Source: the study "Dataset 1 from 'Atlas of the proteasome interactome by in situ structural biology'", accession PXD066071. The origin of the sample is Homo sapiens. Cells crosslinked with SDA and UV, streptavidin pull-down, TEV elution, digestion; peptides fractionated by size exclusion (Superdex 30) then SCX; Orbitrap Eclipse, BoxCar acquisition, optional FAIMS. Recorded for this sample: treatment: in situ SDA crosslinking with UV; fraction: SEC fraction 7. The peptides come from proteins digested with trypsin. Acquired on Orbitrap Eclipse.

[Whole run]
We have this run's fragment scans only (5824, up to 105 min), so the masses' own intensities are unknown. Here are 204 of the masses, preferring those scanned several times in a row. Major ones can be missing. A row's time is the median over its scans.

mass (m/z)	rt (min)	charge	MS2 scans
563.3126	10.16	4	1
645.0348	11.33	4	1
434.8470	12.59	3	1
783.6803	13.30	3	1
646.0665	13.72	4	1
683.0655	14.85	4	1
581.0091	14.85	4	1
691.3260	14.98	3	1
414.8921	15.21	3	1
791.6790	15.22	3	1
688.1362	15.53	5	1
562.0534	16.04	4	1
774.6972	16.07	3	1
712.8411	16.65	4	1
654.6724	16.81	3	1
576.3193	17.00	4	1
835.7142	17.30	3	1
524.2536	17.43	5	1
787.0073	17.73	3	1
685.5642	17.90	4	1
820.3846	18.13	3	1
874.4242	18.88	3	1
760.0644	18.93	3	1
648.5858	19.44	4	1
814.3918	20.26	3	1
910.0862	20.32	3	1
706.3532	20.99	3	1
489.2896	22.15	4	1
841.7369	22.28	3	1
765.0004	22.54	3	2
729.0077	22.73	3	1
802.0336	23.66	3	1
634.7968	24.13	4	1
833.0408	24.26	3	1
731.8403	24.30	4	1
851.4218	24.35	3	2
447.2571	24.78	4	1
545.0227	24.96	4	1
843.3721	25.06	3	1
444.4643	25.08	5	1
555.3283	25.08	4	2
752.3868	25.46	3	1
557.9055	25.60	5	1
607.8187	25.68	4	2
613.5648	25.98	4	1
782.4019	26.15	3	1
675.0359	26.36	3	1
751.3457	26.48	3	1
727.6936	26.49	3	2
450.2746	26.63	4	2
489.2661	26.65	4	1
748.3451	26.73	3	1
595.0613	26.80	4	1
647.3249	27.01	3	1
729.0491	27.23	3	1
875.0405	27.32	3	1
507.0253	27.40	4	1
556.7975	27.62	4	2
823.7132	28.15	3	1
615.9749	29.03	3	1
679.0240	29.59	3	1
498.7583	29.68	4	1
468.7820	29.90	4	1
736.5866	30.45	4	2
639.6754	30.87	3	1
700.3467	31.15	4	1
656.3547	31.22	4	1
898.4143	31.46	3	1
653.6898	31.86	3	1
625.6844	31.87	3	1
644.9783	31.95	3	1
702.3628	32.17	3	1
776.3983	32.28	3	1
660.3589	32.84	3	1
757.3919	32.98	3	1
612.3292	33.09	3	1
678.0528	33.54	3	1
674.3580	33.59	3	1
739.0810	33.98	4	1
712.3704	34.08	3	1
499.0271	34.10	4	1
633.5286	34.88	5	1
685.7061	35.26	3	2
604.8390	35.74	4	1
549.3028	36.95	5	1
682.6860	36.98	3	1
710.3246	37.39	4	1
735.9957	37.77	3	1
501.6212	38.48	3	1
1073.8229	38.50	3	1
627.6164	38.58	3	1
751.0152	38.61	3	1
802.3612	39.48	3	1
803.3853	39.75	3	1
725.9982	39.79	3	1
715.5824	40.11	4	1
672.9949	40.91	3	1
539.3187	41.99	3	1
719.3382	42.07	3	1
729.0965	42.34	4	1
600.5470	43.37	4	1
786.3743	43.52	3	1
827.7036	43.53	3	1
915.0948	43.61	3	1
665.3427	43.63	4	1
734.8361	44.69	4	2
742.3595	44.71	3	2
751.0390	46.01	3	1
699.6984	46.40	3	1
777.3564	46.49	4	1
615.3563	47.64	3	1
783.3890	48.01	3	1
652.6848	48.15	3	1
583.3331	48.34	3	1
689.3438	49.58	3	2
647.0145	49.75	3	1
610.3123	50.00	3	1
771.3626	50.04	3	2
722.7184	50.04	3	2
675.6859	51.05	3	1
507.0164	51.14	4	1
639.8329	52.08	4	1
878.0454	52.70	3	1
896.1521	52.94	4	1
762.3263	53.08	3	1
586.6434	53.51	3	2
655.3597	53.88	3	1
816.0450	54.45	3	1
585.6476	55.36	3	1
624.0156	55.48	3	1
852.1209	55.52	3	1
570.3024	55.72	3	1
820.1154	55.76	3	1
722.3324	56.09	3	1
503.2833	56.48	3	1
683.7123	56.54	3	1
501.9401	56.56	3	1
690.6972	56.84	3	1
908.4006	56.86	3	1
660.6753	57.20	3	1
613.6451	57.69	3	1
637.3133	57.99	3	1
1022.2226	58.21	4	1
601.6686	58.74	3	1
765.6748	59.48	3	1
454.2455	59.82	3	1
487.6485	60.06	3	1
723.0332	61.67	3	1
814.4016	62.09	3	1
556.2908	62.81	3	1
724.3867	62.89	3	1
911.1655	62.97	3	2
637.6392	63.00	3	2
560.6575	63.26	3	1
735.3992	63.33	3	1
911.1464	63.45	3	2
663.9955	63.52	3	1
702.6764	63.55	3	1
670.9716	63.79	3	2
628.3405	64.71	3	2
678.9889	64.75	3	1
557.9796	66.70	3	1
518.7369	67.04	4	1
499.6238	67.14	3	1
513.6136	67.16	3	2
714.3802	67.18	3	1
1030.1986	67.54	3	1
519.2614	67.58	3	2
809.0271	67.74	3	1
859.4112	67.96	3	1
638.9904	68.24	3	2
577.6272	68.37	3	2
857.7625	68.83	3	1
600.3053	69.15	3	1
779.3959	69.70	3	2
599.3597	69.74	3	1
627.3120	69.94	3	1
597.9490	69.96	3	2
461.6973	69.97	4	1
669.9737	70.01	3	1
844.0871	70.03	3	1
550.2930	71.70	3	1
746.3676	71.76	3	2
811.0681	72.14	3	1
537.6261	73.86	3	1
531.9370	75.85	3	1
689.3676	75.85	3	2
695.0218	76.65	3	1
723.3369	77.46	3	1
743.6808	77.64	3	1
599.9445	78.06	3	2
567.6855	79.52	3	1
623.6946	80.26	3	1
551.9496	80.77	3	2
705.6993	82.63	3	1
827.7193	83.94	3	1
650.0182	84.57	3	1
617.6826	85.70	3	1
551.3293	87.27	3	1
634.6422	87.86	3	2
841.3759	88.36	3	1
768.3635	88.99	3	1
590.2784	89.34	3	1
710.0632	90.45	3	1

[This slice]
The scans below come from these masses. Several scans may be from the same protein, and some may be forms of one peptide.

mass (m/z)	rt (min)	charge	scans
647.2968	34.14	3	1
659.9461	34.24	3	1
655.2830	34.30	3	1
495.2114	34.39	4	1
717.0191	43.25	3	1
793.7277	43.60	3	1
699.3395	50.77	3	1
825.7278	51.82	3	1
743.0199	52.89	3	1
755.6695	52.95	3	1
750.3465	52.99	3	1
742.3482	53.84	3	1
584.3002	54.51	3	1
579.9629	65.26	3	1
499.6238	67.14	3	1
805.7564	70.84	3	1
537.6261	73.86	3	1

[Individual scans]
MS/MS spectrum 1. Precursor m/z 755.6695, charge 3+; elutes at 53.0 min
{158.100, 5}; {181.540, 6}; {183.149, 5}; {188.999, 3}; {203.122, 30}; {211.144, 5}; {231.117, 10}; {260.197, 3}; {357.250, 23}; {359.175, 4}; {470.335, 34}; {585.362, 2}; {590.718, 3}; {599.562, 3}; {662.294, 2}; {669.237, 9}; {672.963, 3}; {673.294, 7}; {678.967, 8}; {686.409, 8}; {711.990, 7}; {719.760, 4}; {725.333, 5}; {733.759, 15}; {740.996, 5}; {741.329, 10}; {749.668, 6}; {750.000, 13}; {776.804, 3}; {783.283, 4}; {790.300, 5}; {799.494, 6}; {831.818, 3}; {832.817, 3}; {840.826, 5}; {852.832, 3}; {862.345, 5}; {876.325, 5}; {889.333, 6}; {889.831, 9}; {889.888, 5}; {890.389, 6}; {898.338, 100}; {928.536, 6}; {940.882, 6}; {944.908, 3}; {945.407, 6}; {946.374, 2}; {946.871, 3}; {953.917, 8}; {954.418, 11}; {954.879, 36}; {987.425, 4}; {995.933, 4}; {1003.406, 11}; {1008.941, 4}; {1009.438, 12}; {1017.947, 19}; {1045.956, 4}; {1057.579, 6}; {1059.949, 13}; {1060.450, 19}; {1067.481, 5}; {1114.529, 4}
Match: MVQQC(+57.02)C(+57.02)TYVEEITDLPIK with a calcium ion in place of two protons (+37.947 Da) (unlocalised)
Confidence: highly likely
Other candidates: none
Fragment ions:
203.122 a2+
231.117 b2+
260.197 y2+
357.250 y3+
359.175 b3+
470.335 y4+
585.362 y5+
678.967 y16+++
686.409 y6+
711.990 y17+++
749.668 p-H2O+++
750.000 p-NH3+++
799.494 y7+
889.888 y14++
890.389 y14++ iso1
928.536 y8+
944.908 y15-H2O++
945.407 y15-NH3++
953.917 y15++
954.418 y15++ iso1
1008.941 y16-H2O++
1009.438 y16-NH3++
1017.947 y16++
1067.481 y17++

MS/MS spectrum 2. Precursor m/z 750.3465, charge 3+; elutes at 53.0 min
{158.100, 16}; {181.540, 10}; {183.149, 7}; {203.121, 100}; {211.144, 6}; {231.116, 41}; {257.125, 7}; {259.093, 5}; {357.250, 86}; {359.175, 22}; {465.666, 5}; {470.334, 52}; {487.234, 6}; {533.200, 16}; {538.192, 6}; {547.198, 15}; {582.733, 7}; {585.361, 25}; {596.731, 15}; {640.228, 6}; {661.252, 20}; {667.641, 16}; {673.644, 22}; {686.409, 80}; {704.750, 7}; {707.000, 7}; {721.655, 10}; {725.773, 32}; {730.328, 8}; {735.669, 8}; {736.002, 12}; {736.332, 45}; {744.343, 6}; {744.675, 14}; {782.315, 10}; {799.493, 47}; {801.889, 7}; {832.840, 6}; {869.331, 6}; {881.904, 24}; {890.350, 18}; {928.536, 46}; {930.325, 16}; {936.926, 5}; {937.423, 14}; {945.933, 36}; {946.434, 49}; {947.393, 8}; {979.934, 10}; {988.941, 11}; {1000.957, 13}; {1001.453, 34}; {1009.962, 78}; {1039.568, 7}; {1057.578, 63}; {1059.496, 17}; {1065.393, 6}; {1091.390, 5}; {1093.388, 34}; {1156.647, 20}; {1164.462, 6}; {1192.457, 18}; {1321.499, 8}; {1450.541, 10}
Match: not identified

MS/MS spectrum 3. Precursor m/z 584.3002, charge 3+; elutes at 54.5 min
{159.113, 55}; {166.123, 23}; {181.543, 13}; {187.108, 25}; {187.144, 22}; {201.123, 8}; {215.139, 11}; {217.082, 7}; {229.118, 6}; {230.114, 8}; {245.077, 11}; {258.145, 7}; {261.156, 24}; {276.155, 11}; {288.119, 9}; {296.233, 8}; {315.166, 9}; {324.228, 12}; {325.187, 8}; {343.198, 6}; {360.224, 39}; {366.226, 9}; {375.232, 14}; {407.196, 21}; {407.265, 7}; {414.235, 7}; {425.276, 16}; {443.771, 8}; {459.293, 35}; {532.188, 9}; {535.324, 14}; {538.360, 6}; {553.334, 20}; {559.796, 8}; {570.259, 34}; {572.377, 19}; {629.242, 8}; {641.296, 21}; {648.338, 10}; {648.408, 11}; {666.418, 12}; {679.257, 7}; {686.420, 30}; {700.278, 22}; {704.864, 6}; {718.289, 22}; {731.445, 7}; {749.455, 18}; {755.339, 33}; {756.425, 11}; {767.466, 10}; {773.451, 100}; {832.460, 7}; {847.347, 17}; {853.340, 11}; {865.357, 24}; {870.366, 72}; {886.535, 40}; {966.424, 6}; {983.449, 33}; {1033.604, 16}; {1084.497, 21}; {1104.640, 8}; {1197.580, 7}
Match: SVDESEAFLSNLVVNK
Confidence: almost certain
Other candidates: none
Fragment ions:
159.113 a2+
187.108 b2+
201.123 int. LS
217.082 int. ES
245.077 int. DE
261.156 y2+
288.119 int. SEA
315.166 int. LSN
343.198 y3-NH3+
360.224 y3+
414.235 int. SNLV
443.771 y8++
459.293 y4+
572.377 y5+
629.242 b6-H2O+
686.420 y6+
700.278 b7-H2O+
718.289 b7+
756.425 y7-NH3+
773.451 y7+
847.347 b8-H2O+
865.357 b8+
886.535 y8+
1033.604 y9+
1104.640 y10+

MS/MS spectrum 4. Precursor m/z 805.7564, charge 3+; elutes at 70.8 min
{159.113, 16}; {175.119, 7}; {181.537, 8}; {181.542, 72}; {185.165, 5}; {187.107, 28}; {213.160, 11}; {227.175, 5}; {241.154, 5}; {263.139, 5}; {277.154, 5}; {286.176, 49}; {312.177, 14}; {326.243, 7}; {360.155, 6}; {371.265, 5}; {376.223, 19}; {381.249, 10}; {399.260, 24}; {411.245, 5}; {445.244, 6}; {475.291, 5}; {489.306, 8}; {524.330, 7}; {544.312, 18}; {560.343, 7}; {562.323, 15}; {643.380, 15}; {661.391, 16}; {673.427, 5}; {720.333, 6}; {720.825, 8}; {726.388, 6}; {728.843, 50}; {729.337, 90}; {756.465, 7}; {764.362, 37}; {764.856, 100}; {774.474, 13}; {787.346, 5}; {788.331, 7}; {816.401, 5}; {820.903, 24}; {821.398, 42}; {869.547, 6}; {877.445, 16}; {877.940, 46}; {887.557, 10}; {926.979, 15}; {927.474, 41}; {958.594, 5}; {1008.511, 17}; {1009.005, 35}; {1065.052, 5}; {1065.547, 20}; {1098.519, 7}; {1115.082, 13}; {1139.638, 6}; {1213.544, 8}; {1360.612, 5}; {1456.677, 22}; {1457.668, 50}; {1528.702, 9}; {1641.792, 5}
Match: SVVLYVILAPFDN(+0.98)EQSDLVHR
Confidence: about even
Other candidates: SVVLYVILAPFDNEQ(+0.98)SDLVHR, about even
Fragment ions, taking the likeliest candidate:
159.113 a2+
175.119 y1+
185.165 int. VL-CO
187.107 b2+
213.160 int. VL
227.175 int. IL
263.139 int. YV
277.154 int. LY
286.176 b3+
312.177 y2+
326.243 int. VIL
360.155 int. PFD
371.265 a4+
376.223 int. VLY
381.249 b4-H2O+
399.260 b4+
411.245 y3+
475.291 int. VVLY
489.306 int. LYVI
524.330 y4+
544.312 b5-H2O+
562.323 b5+
643.380 b6-H2O+
661.391 b6+
720.333 y12-H2O++
720.825 y12-NH3++
726.388 y6+
729.337 y12++
756.465 b7-H2O+
764.856 y13++
774.474 b7+
821.398 y14++
869.547 b8-H2O+
877.940 y15++
887.557 b8+
927.474 y16++
958.594 b9+
1009.005 y17++
1065.547 y18++
1098.519 y9+
1115.082 y19++
1213.544 y10+
1360.612 y11+
1457.668 y12+
1528.702 y13+
1641.792 y14+

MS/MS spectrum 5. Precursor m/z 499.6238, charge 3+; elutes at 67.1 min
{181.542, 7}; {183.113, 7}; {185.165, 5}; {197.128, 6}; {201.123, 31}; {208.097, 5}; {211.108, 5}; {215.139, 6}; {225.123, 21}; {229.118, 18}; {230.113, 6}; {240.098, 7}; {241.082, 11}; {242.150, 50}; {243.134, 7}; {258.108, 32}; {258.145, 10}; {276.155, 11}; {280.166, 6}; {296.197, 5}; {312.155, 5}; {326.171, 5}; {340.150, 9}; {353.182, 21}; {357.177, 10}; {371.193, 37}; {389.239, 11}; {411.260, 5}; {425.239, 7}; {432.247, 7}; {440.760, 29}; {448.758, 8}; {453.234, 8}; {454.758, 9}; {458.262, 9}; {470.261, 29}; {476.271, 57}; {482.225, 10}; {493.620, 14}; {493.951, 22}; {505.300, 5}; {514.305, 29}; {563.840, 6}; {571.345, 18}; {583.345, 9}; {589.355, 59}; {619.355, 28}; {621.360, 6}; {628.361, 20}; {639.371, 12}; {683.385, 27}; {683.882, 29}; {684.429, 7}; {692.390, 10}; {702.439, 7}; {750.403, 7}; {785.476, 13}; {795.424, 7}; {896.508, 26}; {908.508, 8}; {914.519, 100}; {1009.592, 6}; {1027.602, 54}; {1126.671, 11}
Match: LQEVIET(-18.01)LLSLEK
Confidence: highly likely
Other candidates: none
Fragment ions:
183.113 int. LS-H2O
197.128 int. T(-18.01)L
201.123 int. LS
211.108 int. EV-H2O
215.139 int. IE-CO
225.123 b2-NH3+
229.118 int. EV
230.113 int. QE-CO
240.098 int. QE-H2O
242.150 b2+
243.134 int. IE
258.108 int. QE
258.145 y2-H2O+
276.155 y2+
326.171 int. IET(-18.01)
353.182 b3-H2O+
357.177 int. QEV
371.193 b3+
389.239 y3+
425.239 int. VIET(-18.01)
448.758 y8-H2O++
453.234 b4-NH3+
458.262 y4-H2O+
470.261 b4+
476.271 y4+
493.620 p-H2O+++
493.951 p-NH3+++
505.300 y9-H2O++
514.305 y9++
563.840 y10++
571.345 y5-H2O+
583.345 b5+
589.355 y5+
619.355 y11-H2O++
628.361 y11++
683.385 y12-H2O++
683.882 y12-NH3++
684.429 y6-H2O+
692.390 y12++
702.439 y6+
785.476 y7+
795.424 b7+
896.508 y8-H2O+
908.508 b8+
914.519 y8+
1009.592 y9-H2O+
1027.602 y9+
1126.671 y10+

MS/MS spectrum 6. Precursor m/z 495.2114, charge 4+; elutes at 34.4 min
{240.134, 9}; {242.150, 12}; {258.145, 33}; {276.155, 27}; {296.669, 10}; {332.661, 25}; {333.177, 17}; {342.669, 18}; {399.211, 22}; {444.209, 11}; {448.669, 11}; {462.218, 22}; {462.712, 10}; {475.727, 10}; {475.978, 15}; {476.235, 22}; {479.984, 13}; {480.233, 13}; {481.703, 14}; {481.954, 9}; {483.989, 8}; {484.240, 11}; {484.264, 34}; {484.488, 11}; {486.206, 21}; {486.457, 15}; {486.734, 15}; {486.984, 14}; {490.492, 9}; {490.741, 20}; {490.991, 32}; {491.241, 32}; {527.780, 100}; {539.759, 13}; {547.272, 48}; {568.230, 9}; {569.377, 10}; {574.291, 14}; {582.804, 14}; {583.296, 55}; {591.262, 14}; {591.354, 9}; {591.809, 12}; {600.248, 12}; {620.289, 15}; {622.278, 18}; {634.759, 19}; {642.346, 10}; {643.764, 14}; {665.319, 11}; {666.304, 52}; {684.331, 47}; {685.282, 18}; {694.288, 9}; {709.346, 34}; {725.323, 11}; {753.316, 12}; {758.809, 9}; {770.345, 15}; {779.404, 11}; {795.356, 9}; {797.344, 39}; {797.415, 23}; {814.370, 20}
Match: GSLESPATDVFGSTEEGEK with a calcium ion in place of two protons (+37.947 Da); the site is not settled
Confidence: about even
Other candidates: none
Fragment ions:
240.134 b3-H2O+
258.145 b3+
276.155 y2+
333.177 y3+
444.209 y4-H2O+
462.218 y4+
591.262 y5+

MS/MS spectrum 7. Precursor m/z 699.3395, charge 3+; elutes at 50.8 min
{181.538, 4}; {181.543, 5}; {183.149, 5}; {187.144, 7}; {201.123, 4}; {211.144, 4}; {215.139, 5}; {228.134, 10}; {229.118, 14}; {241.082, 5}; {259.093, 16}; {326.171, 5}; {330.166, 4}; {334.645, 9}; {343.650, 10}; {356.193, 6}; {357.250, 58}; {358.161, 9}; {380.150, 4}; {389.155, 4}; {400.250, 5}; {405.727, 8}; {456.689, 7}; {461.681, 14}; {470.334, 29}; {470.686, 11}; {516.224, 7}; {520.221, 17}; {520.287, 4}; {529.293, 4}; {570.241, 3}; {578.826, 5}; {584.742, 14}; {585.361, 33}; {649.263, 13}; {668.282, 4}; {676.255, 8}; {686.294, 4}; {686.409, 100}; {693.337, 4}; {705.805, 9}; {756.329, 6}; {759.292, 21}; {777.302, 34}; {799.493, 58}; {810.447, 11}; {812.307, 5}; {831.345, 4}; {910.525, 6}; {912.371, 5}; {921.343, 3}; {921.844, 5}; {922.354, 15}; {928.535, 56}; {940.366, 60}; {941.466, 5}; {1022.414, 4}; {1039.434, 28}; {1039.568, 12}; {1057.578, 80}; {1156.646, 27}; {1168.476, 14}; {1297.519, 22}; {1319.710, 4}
Relative to scan 1, the neutral mass is about 168.99 Da lighter. The peaks in common include scan 1's y3+, y4+, y5+, y6+, y7+ and y8+.
Match: VQQC(+57.02)C(+57.02)TYVEEITDLPIK
Confidence: almost certain
Other candidates: none
Fragment ions:
183.149 int. LP-CO
187.144 int. IT-CO
201.123 int. VE-CO
211.144 int. LP
215.139 int. IT
228.134 b2+
229.118 int. VE
241.082 int. EE-H2O
259.093 int. EE
326.171 int. DLP
330.166 int. ITD
356.193 b3+
357.250 y3+
358.161 int. VEE
400.250 y7++
470.334 y4+
516.224 b4+
520.287 y9-H2O++
529.293 y9++
578.826 y10++
585.361 y5+
676.255 b5+
686.409 y6+
693.337 p-H2O+++
759.292 b6-H2O+
777.302 b6+
799.493 y7+
910.525 y8-H2O+
912.371 a7+
922.354 b7-H2O+
928.535 y8+
940.366 b7+
1022.414 b8-NH3+
1039.434 b8+
1039.568 y9-H2O+
1057.578 y9+
1156.646 y10+
1168.476 b9+
1297.519 b10+
1319.710 y11+

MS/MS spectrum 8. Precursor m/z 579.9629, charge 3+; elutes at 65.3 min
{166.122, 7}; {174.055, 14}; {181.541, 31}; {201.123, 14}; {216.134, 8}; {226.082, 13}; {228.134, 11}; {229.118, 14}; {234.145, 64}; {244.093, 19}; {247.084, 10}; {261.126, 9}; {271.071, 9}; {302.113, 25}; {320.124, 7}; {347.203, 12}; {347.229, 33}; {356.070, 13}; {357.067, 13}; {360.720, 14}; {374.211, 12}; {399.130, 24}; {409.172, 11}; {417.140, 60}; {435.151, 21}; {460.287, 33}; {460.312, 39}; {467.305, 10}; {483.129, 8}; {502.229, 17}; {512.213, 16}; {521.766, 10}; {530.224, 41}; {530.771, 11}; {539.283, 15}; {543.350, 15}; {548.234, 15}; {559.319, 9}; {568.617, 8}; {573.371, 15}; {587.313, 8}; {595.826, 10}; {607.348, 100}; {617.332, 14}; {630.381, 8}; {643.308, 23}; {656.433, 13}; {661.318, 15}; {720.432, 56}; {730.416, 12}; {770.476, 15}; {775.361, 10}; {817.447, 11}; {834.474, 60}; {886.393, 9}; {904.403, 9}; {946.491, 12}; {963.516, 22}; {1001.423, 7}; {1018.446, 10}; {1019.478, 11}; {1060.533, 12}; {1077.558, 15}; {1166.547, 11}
Match: EW(+3.99)DLLNENIM(+15.99)LLSK
Confidence: highly likely
Other candidates: none
Fragment ions:
201.123 int. LS
216.134 y2-H2O+
226.082 int. NE-H2O
228.134 int. LN
229.118 int. DL
234.145 y2+
244.093 int. NE
261.126 int. IM(+15.99)
302.113 b2-H2O+
320.124 b2+
347.229 y3+
360.720 y6++
374.211 int. IM(+15.99)L
417.140 b3-H2O+
435.151 b3+
460.312 y4+
530.224 b4-H2O+
530.771 y9-NH3++
539.283 y9++
543.350 y5-CH4SO+
548.234 b4+
587.313 y10-NH3++
595.826 y10++
607.348 y5+
643.308 b5-H2O+
656.433 y6-CH4SO+
661.318 b5+
720.432 y6+
770.476 y7-CH4SO+
775.361 b6+
817.447 y7-NH3+
834.474 y7+
886.393 b7-H2O+
904.403 b7+
946.491 y8-NH3+
963.516 y8+
1001.423 b8-NH3+
1018.446 b8+
1060.533 y9-NH3+
1077.558 y9+

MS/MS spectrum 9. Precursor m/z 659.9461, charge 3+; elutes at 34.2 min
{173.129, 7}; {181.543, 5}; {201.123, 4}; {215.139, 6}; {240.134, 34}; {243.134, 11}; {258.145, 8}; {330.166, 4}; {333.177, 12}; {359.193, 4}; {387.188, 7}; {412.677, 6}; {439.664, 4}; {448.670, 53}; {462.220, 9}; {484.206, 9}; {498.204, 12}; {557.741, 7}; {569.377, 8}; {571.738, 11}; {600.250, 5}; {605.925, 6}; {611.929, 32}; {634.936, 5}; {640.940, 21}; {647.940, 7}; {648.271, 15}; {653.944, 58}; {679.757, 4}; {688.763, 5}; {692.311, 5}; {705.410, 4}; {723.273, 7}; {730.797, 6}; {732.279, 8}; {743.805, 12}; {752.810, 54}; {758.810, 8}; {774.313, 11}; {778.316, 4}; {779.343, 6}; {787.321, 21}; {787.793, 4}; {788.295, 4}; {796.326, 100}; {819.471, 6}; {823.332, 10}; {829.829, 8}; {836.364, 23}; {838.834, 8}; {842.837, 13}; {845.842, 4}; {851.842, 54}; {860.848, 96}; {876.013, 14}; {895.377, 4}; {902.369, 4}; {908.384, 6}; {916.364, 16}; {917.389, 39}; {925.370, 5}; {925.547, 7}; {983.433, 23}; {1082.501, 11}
Match: GSLESPATDVFGSTEEGEK, carrying a calcium ion in place of two protons (+37.947 Da) at an undetermined site
Confidence: highly likely
Other candidates: none
Fragment ions:
173.129 int. SL-CO
201.123 int. SL
215.139 int. LE-CO
240.134 b3-H2O+
243.134 int. LE
258.145 b3+
330.166 int. SLE
333.177 y3+
359.193 a4+
387.188 b4+
462.220 y4+
611.929 y17+++
640.940 y18+++
653.944 p-H2O+++
692.311 y6+
743.805 y14-H2O++
752.810 y14++
779.343 y7+
787.321 y15-H2O++
796.326 y15++
836.364 y8+
851.842 y16-H2O++
860.848 y16++
908.384 y17-H2O++
917.389 y17++
983.433 y9+
1082.501 y10+

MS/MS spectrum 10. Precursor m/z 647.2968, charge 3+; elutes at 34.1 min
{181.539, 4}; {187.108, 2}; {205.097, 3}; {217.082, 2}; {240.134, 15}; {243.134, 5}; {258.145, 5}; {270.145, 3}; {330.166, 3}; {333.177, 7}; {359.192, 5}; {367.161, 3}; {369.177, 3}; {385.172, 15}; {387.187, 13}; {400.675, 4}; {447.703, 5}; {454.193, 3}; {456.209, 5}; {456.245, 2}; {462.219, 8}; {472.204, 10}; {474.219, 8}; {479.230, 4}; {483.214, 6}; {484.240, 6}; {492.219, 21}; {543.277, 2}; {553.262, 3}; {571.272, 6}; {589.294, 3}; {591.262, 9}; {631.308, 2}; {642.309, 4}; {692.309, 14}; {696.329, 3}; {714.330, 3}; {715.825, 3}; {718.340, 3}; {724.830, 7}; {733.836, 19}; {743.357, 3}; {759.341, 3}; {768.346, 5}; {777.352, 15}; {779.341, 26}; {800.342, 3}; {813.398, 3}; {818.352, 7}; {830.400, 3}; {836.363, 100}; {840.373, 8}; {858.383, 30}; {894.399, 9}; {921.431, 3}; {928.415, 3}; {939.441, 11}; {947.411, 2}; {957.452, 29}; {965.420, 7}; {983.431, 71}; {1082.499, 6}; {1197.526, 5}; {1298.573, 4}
Against scan 9, the neutral mass is about 37.95 Da lighter. Recurring here: scan 9's b4+, y3+, y4+, y6+, y7+, y8+, y9+ and y10+. Moved by the same mass, divided by the ion's charge: scan 9's y14++ to 733.836, y15++ to 777.352.
Match: GSLESPATDVFGSTEEGEK
Confidence: almost certain
Other candidates: none
Fragment ions:
205.097 int. FG
217.082 int. ES
240.134 b3-H2O+
243.134 int. LE
258.145 b3+
270.145 int. PAT
330.166 int. SLE
333.177 y3+
359.192 a4+
369.177 b4-H2O+
385.172 int. ESPA
387.187 b4+
456.209 b5-H2O+
462.219 y4+
474.219 b5+
483.214 y9-H2O++
484.240 int. PATDV
492.219 y9++
543.277 a6+
553.262 b6-H2O+
571.272 b6+
591.262 y5+
631.308 int. PATDVF
642.309 b7+
692.309 y6+
724.830 y14-H2O++
733.836 y14++
743.357 b8+
768.346 y15-H2O++
777.352 y15++
779.341 y7+
818.352 y8-H2O+
836.363 y8+
840.373 b9-H2O+
858.383 b9+
939.441 b10-H2O+
957.452 b10+
965.420 y9-H2O+
983.431 y9+
1082.499 y10+
1197.526 y11+
1298.573 y12+

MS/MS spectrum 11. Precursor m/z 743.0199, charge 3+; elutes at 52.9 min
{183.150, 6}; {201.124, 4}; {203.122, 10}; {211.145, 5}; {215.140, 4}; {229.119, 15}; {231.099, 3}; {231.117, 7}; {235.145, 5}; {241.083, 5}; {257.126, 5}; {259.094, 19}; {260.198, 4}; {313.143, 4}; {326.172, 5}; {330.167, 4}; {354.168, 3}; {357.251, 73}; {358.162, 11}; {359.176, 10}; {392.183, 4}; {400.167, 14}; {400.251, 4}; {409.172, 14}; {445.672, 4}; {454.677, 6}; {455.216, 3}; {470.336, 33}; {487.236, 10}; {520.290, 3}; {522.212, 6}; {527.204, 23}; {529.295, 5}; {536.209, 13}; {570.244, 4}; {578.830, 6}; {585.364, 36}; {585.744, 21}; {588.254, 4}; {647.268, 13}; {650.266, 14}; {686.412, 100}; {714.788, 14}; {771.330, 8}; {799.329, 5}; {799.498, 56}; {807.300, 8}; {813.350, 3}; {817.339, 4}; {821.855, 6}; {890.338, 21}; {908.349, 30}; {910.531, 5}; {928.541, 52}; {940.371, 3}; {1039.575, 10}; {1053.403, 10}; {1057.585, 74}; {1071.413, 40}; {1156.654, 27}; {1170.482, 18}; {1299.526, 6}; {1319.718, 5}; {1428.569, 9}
Relative to scan 1, the neutral mass is about 37.95 Da lighter. Shared peaks include that scan's b3+, y2+, y3+, y4+, y5+, y6+, y7+ and y8+.
Match: MVQQC(+57.02)C(+57.02)TYVEEITDLPIK
Confidence: almost certain
Other candidates: none
Fragment ions:
183.150 int. LP-CO
201.124 int. VE-CO
203.122 a2+
211.145 int. LP
215.140 int. IT
229.119 int. VE
231.099 int. EE-CO
231.117 b2+
241.083 int. EE-H2O
257.126 int. QQ
259.094 int. EE
260.198 y2+
326.172 int. DLP
330.167 int. ITD
357.251 y3+
358.162 int. VEE
359.176 b3+
392.183 int. YVE
400.251 y7++
470.336 y4+
487.236 b4+
520.290 y9-H2O++
529.295 y9++
578.830 y10++
585.364 y5+
647.268 b5+
686.412 y6+
799.498 y7+
807.300 b6+
890.338 b7-H2O+
908.349 b7+
910.531 y8-H2O+
928.541 y8+
1039.575 y9-H2O+
1053.403 b8-H2O+
1057.585 y9+
1071.413 b8+
1156.654 y10+
1170.482 b9+
1299.526 b10+
1319.718 y11+
1428.569 b11+

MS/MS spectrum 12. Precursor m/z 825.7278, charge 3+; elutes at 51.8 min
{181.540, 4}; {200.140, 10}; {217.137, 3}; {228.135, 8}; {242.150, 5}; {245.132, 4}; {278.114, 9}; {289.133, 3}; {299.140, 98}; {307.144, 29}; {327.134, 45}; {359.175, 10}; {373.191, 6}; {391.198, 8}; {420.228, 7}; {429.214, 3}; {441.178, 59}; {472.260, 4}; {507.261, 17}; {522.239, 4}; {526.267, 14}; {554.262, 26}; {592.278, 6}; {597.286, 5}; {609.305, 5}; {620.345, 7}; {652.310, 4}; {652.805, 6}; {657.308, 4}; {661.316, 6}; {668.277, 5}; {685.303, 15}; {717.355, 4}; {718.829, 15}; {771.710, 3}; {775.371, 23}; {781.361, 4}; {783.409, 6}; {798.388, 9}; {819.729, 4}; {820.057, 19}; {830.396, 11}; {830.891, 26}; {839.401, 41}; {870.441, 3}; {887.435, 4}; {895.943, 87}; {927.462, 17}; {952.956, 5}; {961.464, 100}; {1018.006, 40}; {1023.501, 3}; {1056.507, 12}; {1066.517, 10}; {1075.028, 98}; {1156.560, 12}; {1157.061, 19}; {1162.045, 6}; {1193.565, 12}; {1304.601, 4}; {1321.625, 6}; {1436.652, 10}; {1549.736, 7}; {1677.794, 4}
Match: YYNLMIQLDQHEGSYLSIC(+57.02)K
Confidence: almost certain
Other candidates: none
Fragment ions:
200.140 int. NL-CO
228.135 int. NL
242.150 int. IQ
245.132 y4-H2O++
278.114 int. YN
289.133 y2-H2O+
299.140 a2+
307.144 y2+
327.134 b2+
359.175 int. NLM
373.191 int. MIQ
391.198 int. YNL
420.228 y3+
441.178 b3+
472.260 int. NLMI
507.261 y4+
522.239 int. YNLM
526.267 a4+
554.262 b4+
597.286 y10++
620.345 y5+
652.310 y11-H2O++
652.805 y11-NH3++
657.308 a5+
661.316 y11++
668.277 b5-NH3+
685.303 b5+
718.829 y12++
775.371 y13++
781.361 b6-NH3+
783.409 y6+
798.388 b6+
819.729 p-H2O+++
820.057 p-NH3+++
830.396 y14-H2O++
830.891 y14-NH3++
839.401 y14++
870.441 y7+
887.435 y15-NH3++
895.943 y15++
927.462 y8+
952.956 y16-NH3++
961.464 y16++
1018.006 y17++
1056.507 y9+
1066.517 y18-NH3++
1075.028 y18++
1156.560 y19++
1157.061 y19++ iso1
1193.565 y10+
1304.601 y11-NH3+
1321.625 y11+
1436.652 y12+
1549.736 y13+
1677.794 y14+

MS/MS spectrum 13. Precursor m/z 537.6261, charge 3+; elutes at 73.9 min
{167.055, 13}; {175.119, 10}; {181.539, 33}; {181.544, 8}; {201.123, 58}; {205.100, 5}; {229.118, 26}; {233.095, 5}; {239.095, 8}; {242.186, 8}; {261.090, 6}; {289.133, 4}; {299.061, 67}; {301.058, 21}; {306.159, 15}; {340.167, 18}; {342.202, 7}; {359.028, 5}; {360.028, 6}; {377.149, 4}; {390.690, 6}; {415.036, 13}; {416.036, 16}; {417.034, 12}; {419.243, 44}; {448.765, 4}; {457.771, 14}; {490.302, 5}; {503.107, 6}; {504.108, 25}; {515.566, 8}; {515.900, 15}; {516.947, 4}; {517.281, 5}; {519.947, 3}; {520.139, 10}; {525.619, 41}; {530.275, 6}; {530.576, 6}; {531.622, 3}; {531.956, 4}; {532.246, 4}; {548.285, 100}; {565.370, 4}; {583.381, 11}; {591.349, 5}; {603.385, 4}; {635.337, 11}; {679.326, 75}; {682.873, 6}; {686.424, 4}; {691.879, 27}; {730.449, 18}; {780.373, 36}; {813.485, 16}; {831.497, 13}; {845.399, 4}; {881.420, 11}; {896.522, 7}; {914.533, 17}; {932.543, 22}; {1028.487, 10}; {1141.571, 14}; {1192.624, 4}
Match: DLLKLFTTMELMR
Confidence: almost certain
Other candidates: none
Fragment ions:
175.119 y1+
201.123 a2+
205.100 int. TM-CO
229.118 b2+
233.095 int. TM
242.186 int. LK
261.090 int. ME
289.133 y2-NH3+
306.159 y2+
340.167 y5++
342.202 b3+
390.690 y6++
419.243 y3+
457.771 b8-H2O++
490.302 int. KLFT
530.275 y4-H2O+
531.622 p-H2O+++
531.956 p-H2O+++ iso1
548.285 y4+
565.370 b5-H2O+
583.381 b5+
635.337 y10++
679.326 y5+
682.873 y11-H2O++
691.879 y11++
730.449 b6+
780.373 y6+
813.485 b7-H2O+
831.497 b7+
881.420 y7+
914.533 b8-H2O+
932.543 b8+
1028.487 y8+
1141.571 y9+
1192.624 b10+

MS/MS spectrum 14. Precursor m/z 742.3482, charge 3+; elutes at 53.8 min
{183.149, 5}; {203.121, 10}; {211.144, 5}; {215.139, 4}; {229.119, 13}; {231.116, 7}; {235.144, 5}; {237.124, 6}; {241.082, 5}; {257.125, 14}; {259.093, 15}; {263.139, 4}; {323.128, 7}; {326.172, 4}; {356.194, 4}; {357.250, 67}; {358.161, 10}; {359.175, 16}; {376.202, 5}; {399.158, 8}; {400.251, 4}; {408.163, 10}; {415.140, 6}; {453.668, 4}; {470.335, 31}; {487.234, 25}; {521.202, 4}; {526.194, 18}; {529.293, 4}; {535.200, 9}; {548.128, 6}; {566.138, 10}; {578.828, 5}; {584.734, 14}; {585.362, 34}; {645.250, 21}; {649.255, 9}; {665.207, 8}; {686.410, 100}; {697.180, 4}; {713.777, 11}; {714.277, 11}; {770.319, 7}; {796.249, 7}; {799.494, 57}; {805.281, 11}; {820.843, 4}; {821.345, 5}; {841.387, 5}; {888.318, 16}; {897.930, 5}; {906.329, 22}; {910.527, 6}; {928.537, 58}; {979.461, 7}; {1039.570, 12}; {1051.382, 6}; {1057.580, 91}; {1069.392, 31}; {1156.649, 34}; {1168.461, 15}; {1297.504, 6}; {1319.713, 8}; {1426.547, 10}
Match: unidentified

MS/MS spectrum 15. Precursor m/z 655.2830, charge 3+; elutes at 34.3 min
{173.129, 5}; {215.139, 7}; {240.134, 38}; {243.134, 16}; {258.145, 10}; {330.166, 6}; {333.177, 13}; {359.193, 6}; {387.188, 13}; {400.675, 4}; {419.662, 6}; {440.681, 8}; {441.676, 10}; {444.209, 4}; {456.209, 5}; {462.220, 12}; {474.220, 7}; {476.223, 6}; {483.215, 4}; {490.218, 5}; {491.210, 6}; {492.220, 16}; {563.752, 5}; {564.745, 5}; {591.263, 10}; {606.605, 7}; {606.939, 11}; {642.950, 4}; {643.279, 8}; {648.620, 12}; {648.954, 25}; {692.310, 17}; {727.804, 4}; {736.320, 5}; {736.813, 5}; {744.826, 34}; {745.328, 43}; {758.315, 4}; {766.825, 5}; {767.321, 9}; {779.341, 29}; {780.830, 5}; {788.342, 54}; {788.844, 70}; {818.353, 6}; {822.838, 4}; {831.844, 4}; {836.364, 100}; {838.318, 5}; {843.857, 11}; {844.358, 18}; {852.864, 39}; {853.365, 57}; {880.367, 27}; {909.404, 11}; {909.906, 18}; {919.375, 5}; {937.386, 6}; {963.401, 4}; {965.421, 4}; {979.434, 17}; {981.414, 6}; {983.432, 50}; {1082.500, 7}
Match: no peptide assigned

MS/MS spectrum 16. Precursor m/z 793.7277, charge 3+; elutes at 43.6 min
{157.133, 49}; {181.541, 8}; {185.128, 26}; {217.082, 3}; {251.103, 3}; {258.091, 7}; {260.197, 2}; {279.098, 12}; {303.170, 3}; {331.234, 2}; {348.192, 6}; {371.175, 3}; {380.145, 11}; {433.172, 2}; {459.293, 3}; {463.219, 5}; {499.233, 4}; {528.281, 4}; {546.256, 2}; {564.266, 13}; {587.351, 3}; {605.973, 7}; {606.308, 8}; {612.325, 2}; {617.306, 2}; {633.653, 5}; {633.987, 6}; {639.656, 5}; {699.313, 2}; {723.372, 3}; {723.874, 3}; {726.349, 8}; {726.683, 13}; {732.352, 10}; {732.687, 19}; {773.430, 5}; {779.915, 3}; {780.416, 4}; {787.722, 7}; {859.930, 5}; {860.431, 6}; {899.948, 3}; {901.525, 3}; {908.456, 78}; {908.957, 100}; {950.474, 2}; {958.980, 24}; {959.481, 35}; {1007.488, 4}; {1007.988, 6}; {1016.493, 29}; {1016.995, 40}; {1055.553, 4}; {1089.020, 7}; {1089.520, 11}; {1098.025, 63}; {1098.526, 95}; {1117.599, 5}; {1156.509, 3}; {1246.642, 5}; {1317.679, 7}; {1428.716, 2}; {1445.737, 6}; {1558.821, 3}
Match: AIYDTPC(+57.02)IQAESEKWQQALK
Confidence: almost certain
Other candidates: none
Fragment ions:
157.133 a2+
185.128 b2+
217.082 int. DT
251.103 int. YD-CO
258.091 int. PC(+57.02)
260.197 y2+
279.098 int. YD
331.234 y3+
348.192 b3+
371.175 int. PC(+57.02)I
380.145 int. YDT
459.293 y4+
463.219 b4+
499.233 int. PC(+57.02)IQ
546.256 b5-H2O+
564.266 b5+
587.351 y5+
699.313 int. PC(+57.02)IQAE
723.372 y12++
723.874 y12++ iso1
732.352 y18+++
732.687 y18+++ iso1
773.430 y6+
779.915 y13++
780.416 y13++ iso1
787.722 p-H2O+++
859.930 y14++
860.431 y14++ iso1
899.948 y15-NH3++
901.525 y7+
908.456 y15++
908.957 y15++ iso1
950.474 y16-NH3++
958.980 y16++
959.481 y16++ iso1
1007.488 y17-H2O++
1007.988 y17-NH3++
1016.493 y17++
1016.995 y17++ iso1
1089.020 y18-H2O++
1089.520 y18-NH3++
1098.025 y18++
1098.526 y18++ iso1
1117.599 y9+
1246.642 y10+
1317.679 y11+
1428.716 y12-NH3+
1445.737 y12+
1558.821 y13+

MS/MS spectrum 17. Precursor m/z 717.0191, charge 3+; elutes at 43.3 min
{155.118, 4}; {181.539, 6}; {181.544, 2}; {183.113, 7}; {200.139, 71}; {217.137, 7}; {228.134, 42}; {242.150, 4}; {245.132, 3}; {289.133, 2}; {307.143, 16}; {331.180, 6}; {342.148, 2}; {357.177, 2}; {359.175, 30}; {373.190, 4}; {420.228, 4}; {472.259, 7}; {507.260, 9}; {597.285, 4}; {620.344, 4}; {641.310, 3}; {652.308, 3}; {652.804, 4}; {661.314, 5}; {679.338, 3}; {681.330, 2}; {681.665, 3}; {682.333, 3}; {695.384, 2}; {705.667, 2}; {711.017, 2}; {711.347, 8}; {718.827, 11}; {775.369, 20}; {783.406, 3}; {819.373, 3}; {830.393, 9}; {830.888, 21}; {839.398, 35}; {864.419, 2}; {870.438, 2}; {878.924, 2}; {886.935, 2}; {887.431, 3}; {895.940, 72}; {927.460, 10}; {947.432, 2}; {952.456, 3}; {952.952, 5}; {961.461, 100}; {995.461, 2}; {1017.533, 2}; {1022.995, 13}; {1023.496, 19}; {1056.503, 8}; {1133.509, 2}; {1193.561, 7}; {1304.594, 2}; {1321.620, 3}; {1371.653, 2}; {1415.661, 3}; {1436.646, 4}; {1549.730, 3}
Compared with scan 12, the neutral mass is about 326.13 Da lighter. Shared peaks include scan 12's y11++, y12+, y12++, y13+, y13++, y14++, y15++ and y16++. Shifted by that mass: that scan's b4+ to 228.134 (b2+ here), b5+ to 359.175 (b3+ here), b6+ to 472.259 (b4+ here).
Match: NLMIQLDQHEGSYLSIC(+57.02)K
Confidence: almost certain
Other candidates: none
Fragment ions:
200.139 a2+
217.137 int. LM-CO
228.134 b2+
242.150 int. IQ
245.132 int. LM
289.133 y2-H2O+
307.143 y2+
331.180 a3+
342.148 b3-NH3+
357.177 int. QLD
359.175 b3+
373.190 int. MIQ
420.228 y3+
472.259 b4+
507.260 y4+
597.285 y10++
620.344 y5+
641.310 y16+++
652.308 y11-H2O++
652.804 y11-NH3++
661.314 y11++
695.384 b6-H2O+
711.017 p-H2O+++
711.347 p-NH3+++
718.827 y12++
775.369 y13++
783.406 y6+
830.393 y14-H2O++
830.888 y14-NH3++
839.398 y14++
870.438 y7+
886.935 y15-H2O++
887.431 y15-NH3++
895.940 y15++
927.460 y8+
952.456 y16-H2O++
952.952 y16-NH3++
961.461 y16++
1056.503 y9+
1193.561 y10+
1304.594 y11-NH3+
1321.620 y11+
1436.646 y12+
1549.730 y13+

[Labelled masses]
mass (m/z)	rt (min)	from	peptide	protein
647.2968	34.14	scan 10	GSLESPATDVFGSTEEGEK	PSMD12
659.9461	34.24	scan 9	GSLESPATDVFGSTEEGEK with a calcium ion in place of two protons (+37.947 Da) (unlocalised)	PSMD12
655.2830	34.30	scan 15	unknown	-
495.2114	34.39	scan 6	GSLESPATDVFGSTEEGEK with a calcium ion in place of two protons (+37.947 Da) (unlocalised) (only a guess)	PSMD12, if the peptide is right
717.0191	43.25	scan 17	NLMIQLDQHEGSYLSIC(+57.02)K	PSMD12
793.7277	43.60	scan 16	AIYDTPC(+57.02)IQAESEKWQQALK	PSMD12
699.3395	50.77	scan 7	VQQC(+57.02)C(+57.02)TYVEEITDLPIK	PSMD12
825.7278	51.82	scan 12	YYNLMIQLDQHEGSYLSIC(+57.02)K	PSMD12
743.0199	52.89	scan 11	MVQQC(+57.02)C(+57.02)TYVEEITDLPIK	PSMD12
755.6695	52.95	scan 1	MVQQC(+57.02)C(+57.02)TYVEEITDLPIK plus a calcium ion in place of two protons (+37.947 Da), site not determined	PSMD12
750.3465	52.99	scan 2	unknown	-
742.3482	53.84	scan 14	unknown	-
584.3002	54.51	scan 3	SVDESEAFLSNLVVNK	PSMD12
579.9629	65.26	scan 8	EW(+3.99)DLLNENIM(+15.99)LLSK	PSMD12
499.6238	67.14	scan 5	LQEVIET(-18.01)LLSLEK	PSMD12
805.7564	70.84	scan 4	SVVLYVILAPFDN(+0.98)EQSDLVHR (site uncertain)	PSMD12
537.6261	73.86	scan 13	DLLKLFTTMELMR	PSMD12

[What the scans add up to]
- Scans 1, 3, 4, 5, 7, 8, 9, 10, 11, 12, 13, 16 and 17: 11 peptides of 26S proteasome non-ATPase regulatory subunit 12 (PSMD12, O00232). These scans cover residues 40-52, 79-92, 104-121, 226-245, 249-289, 304-316, 331-349 and 385-400 of its 456 residues. Scan 6 may belong here too.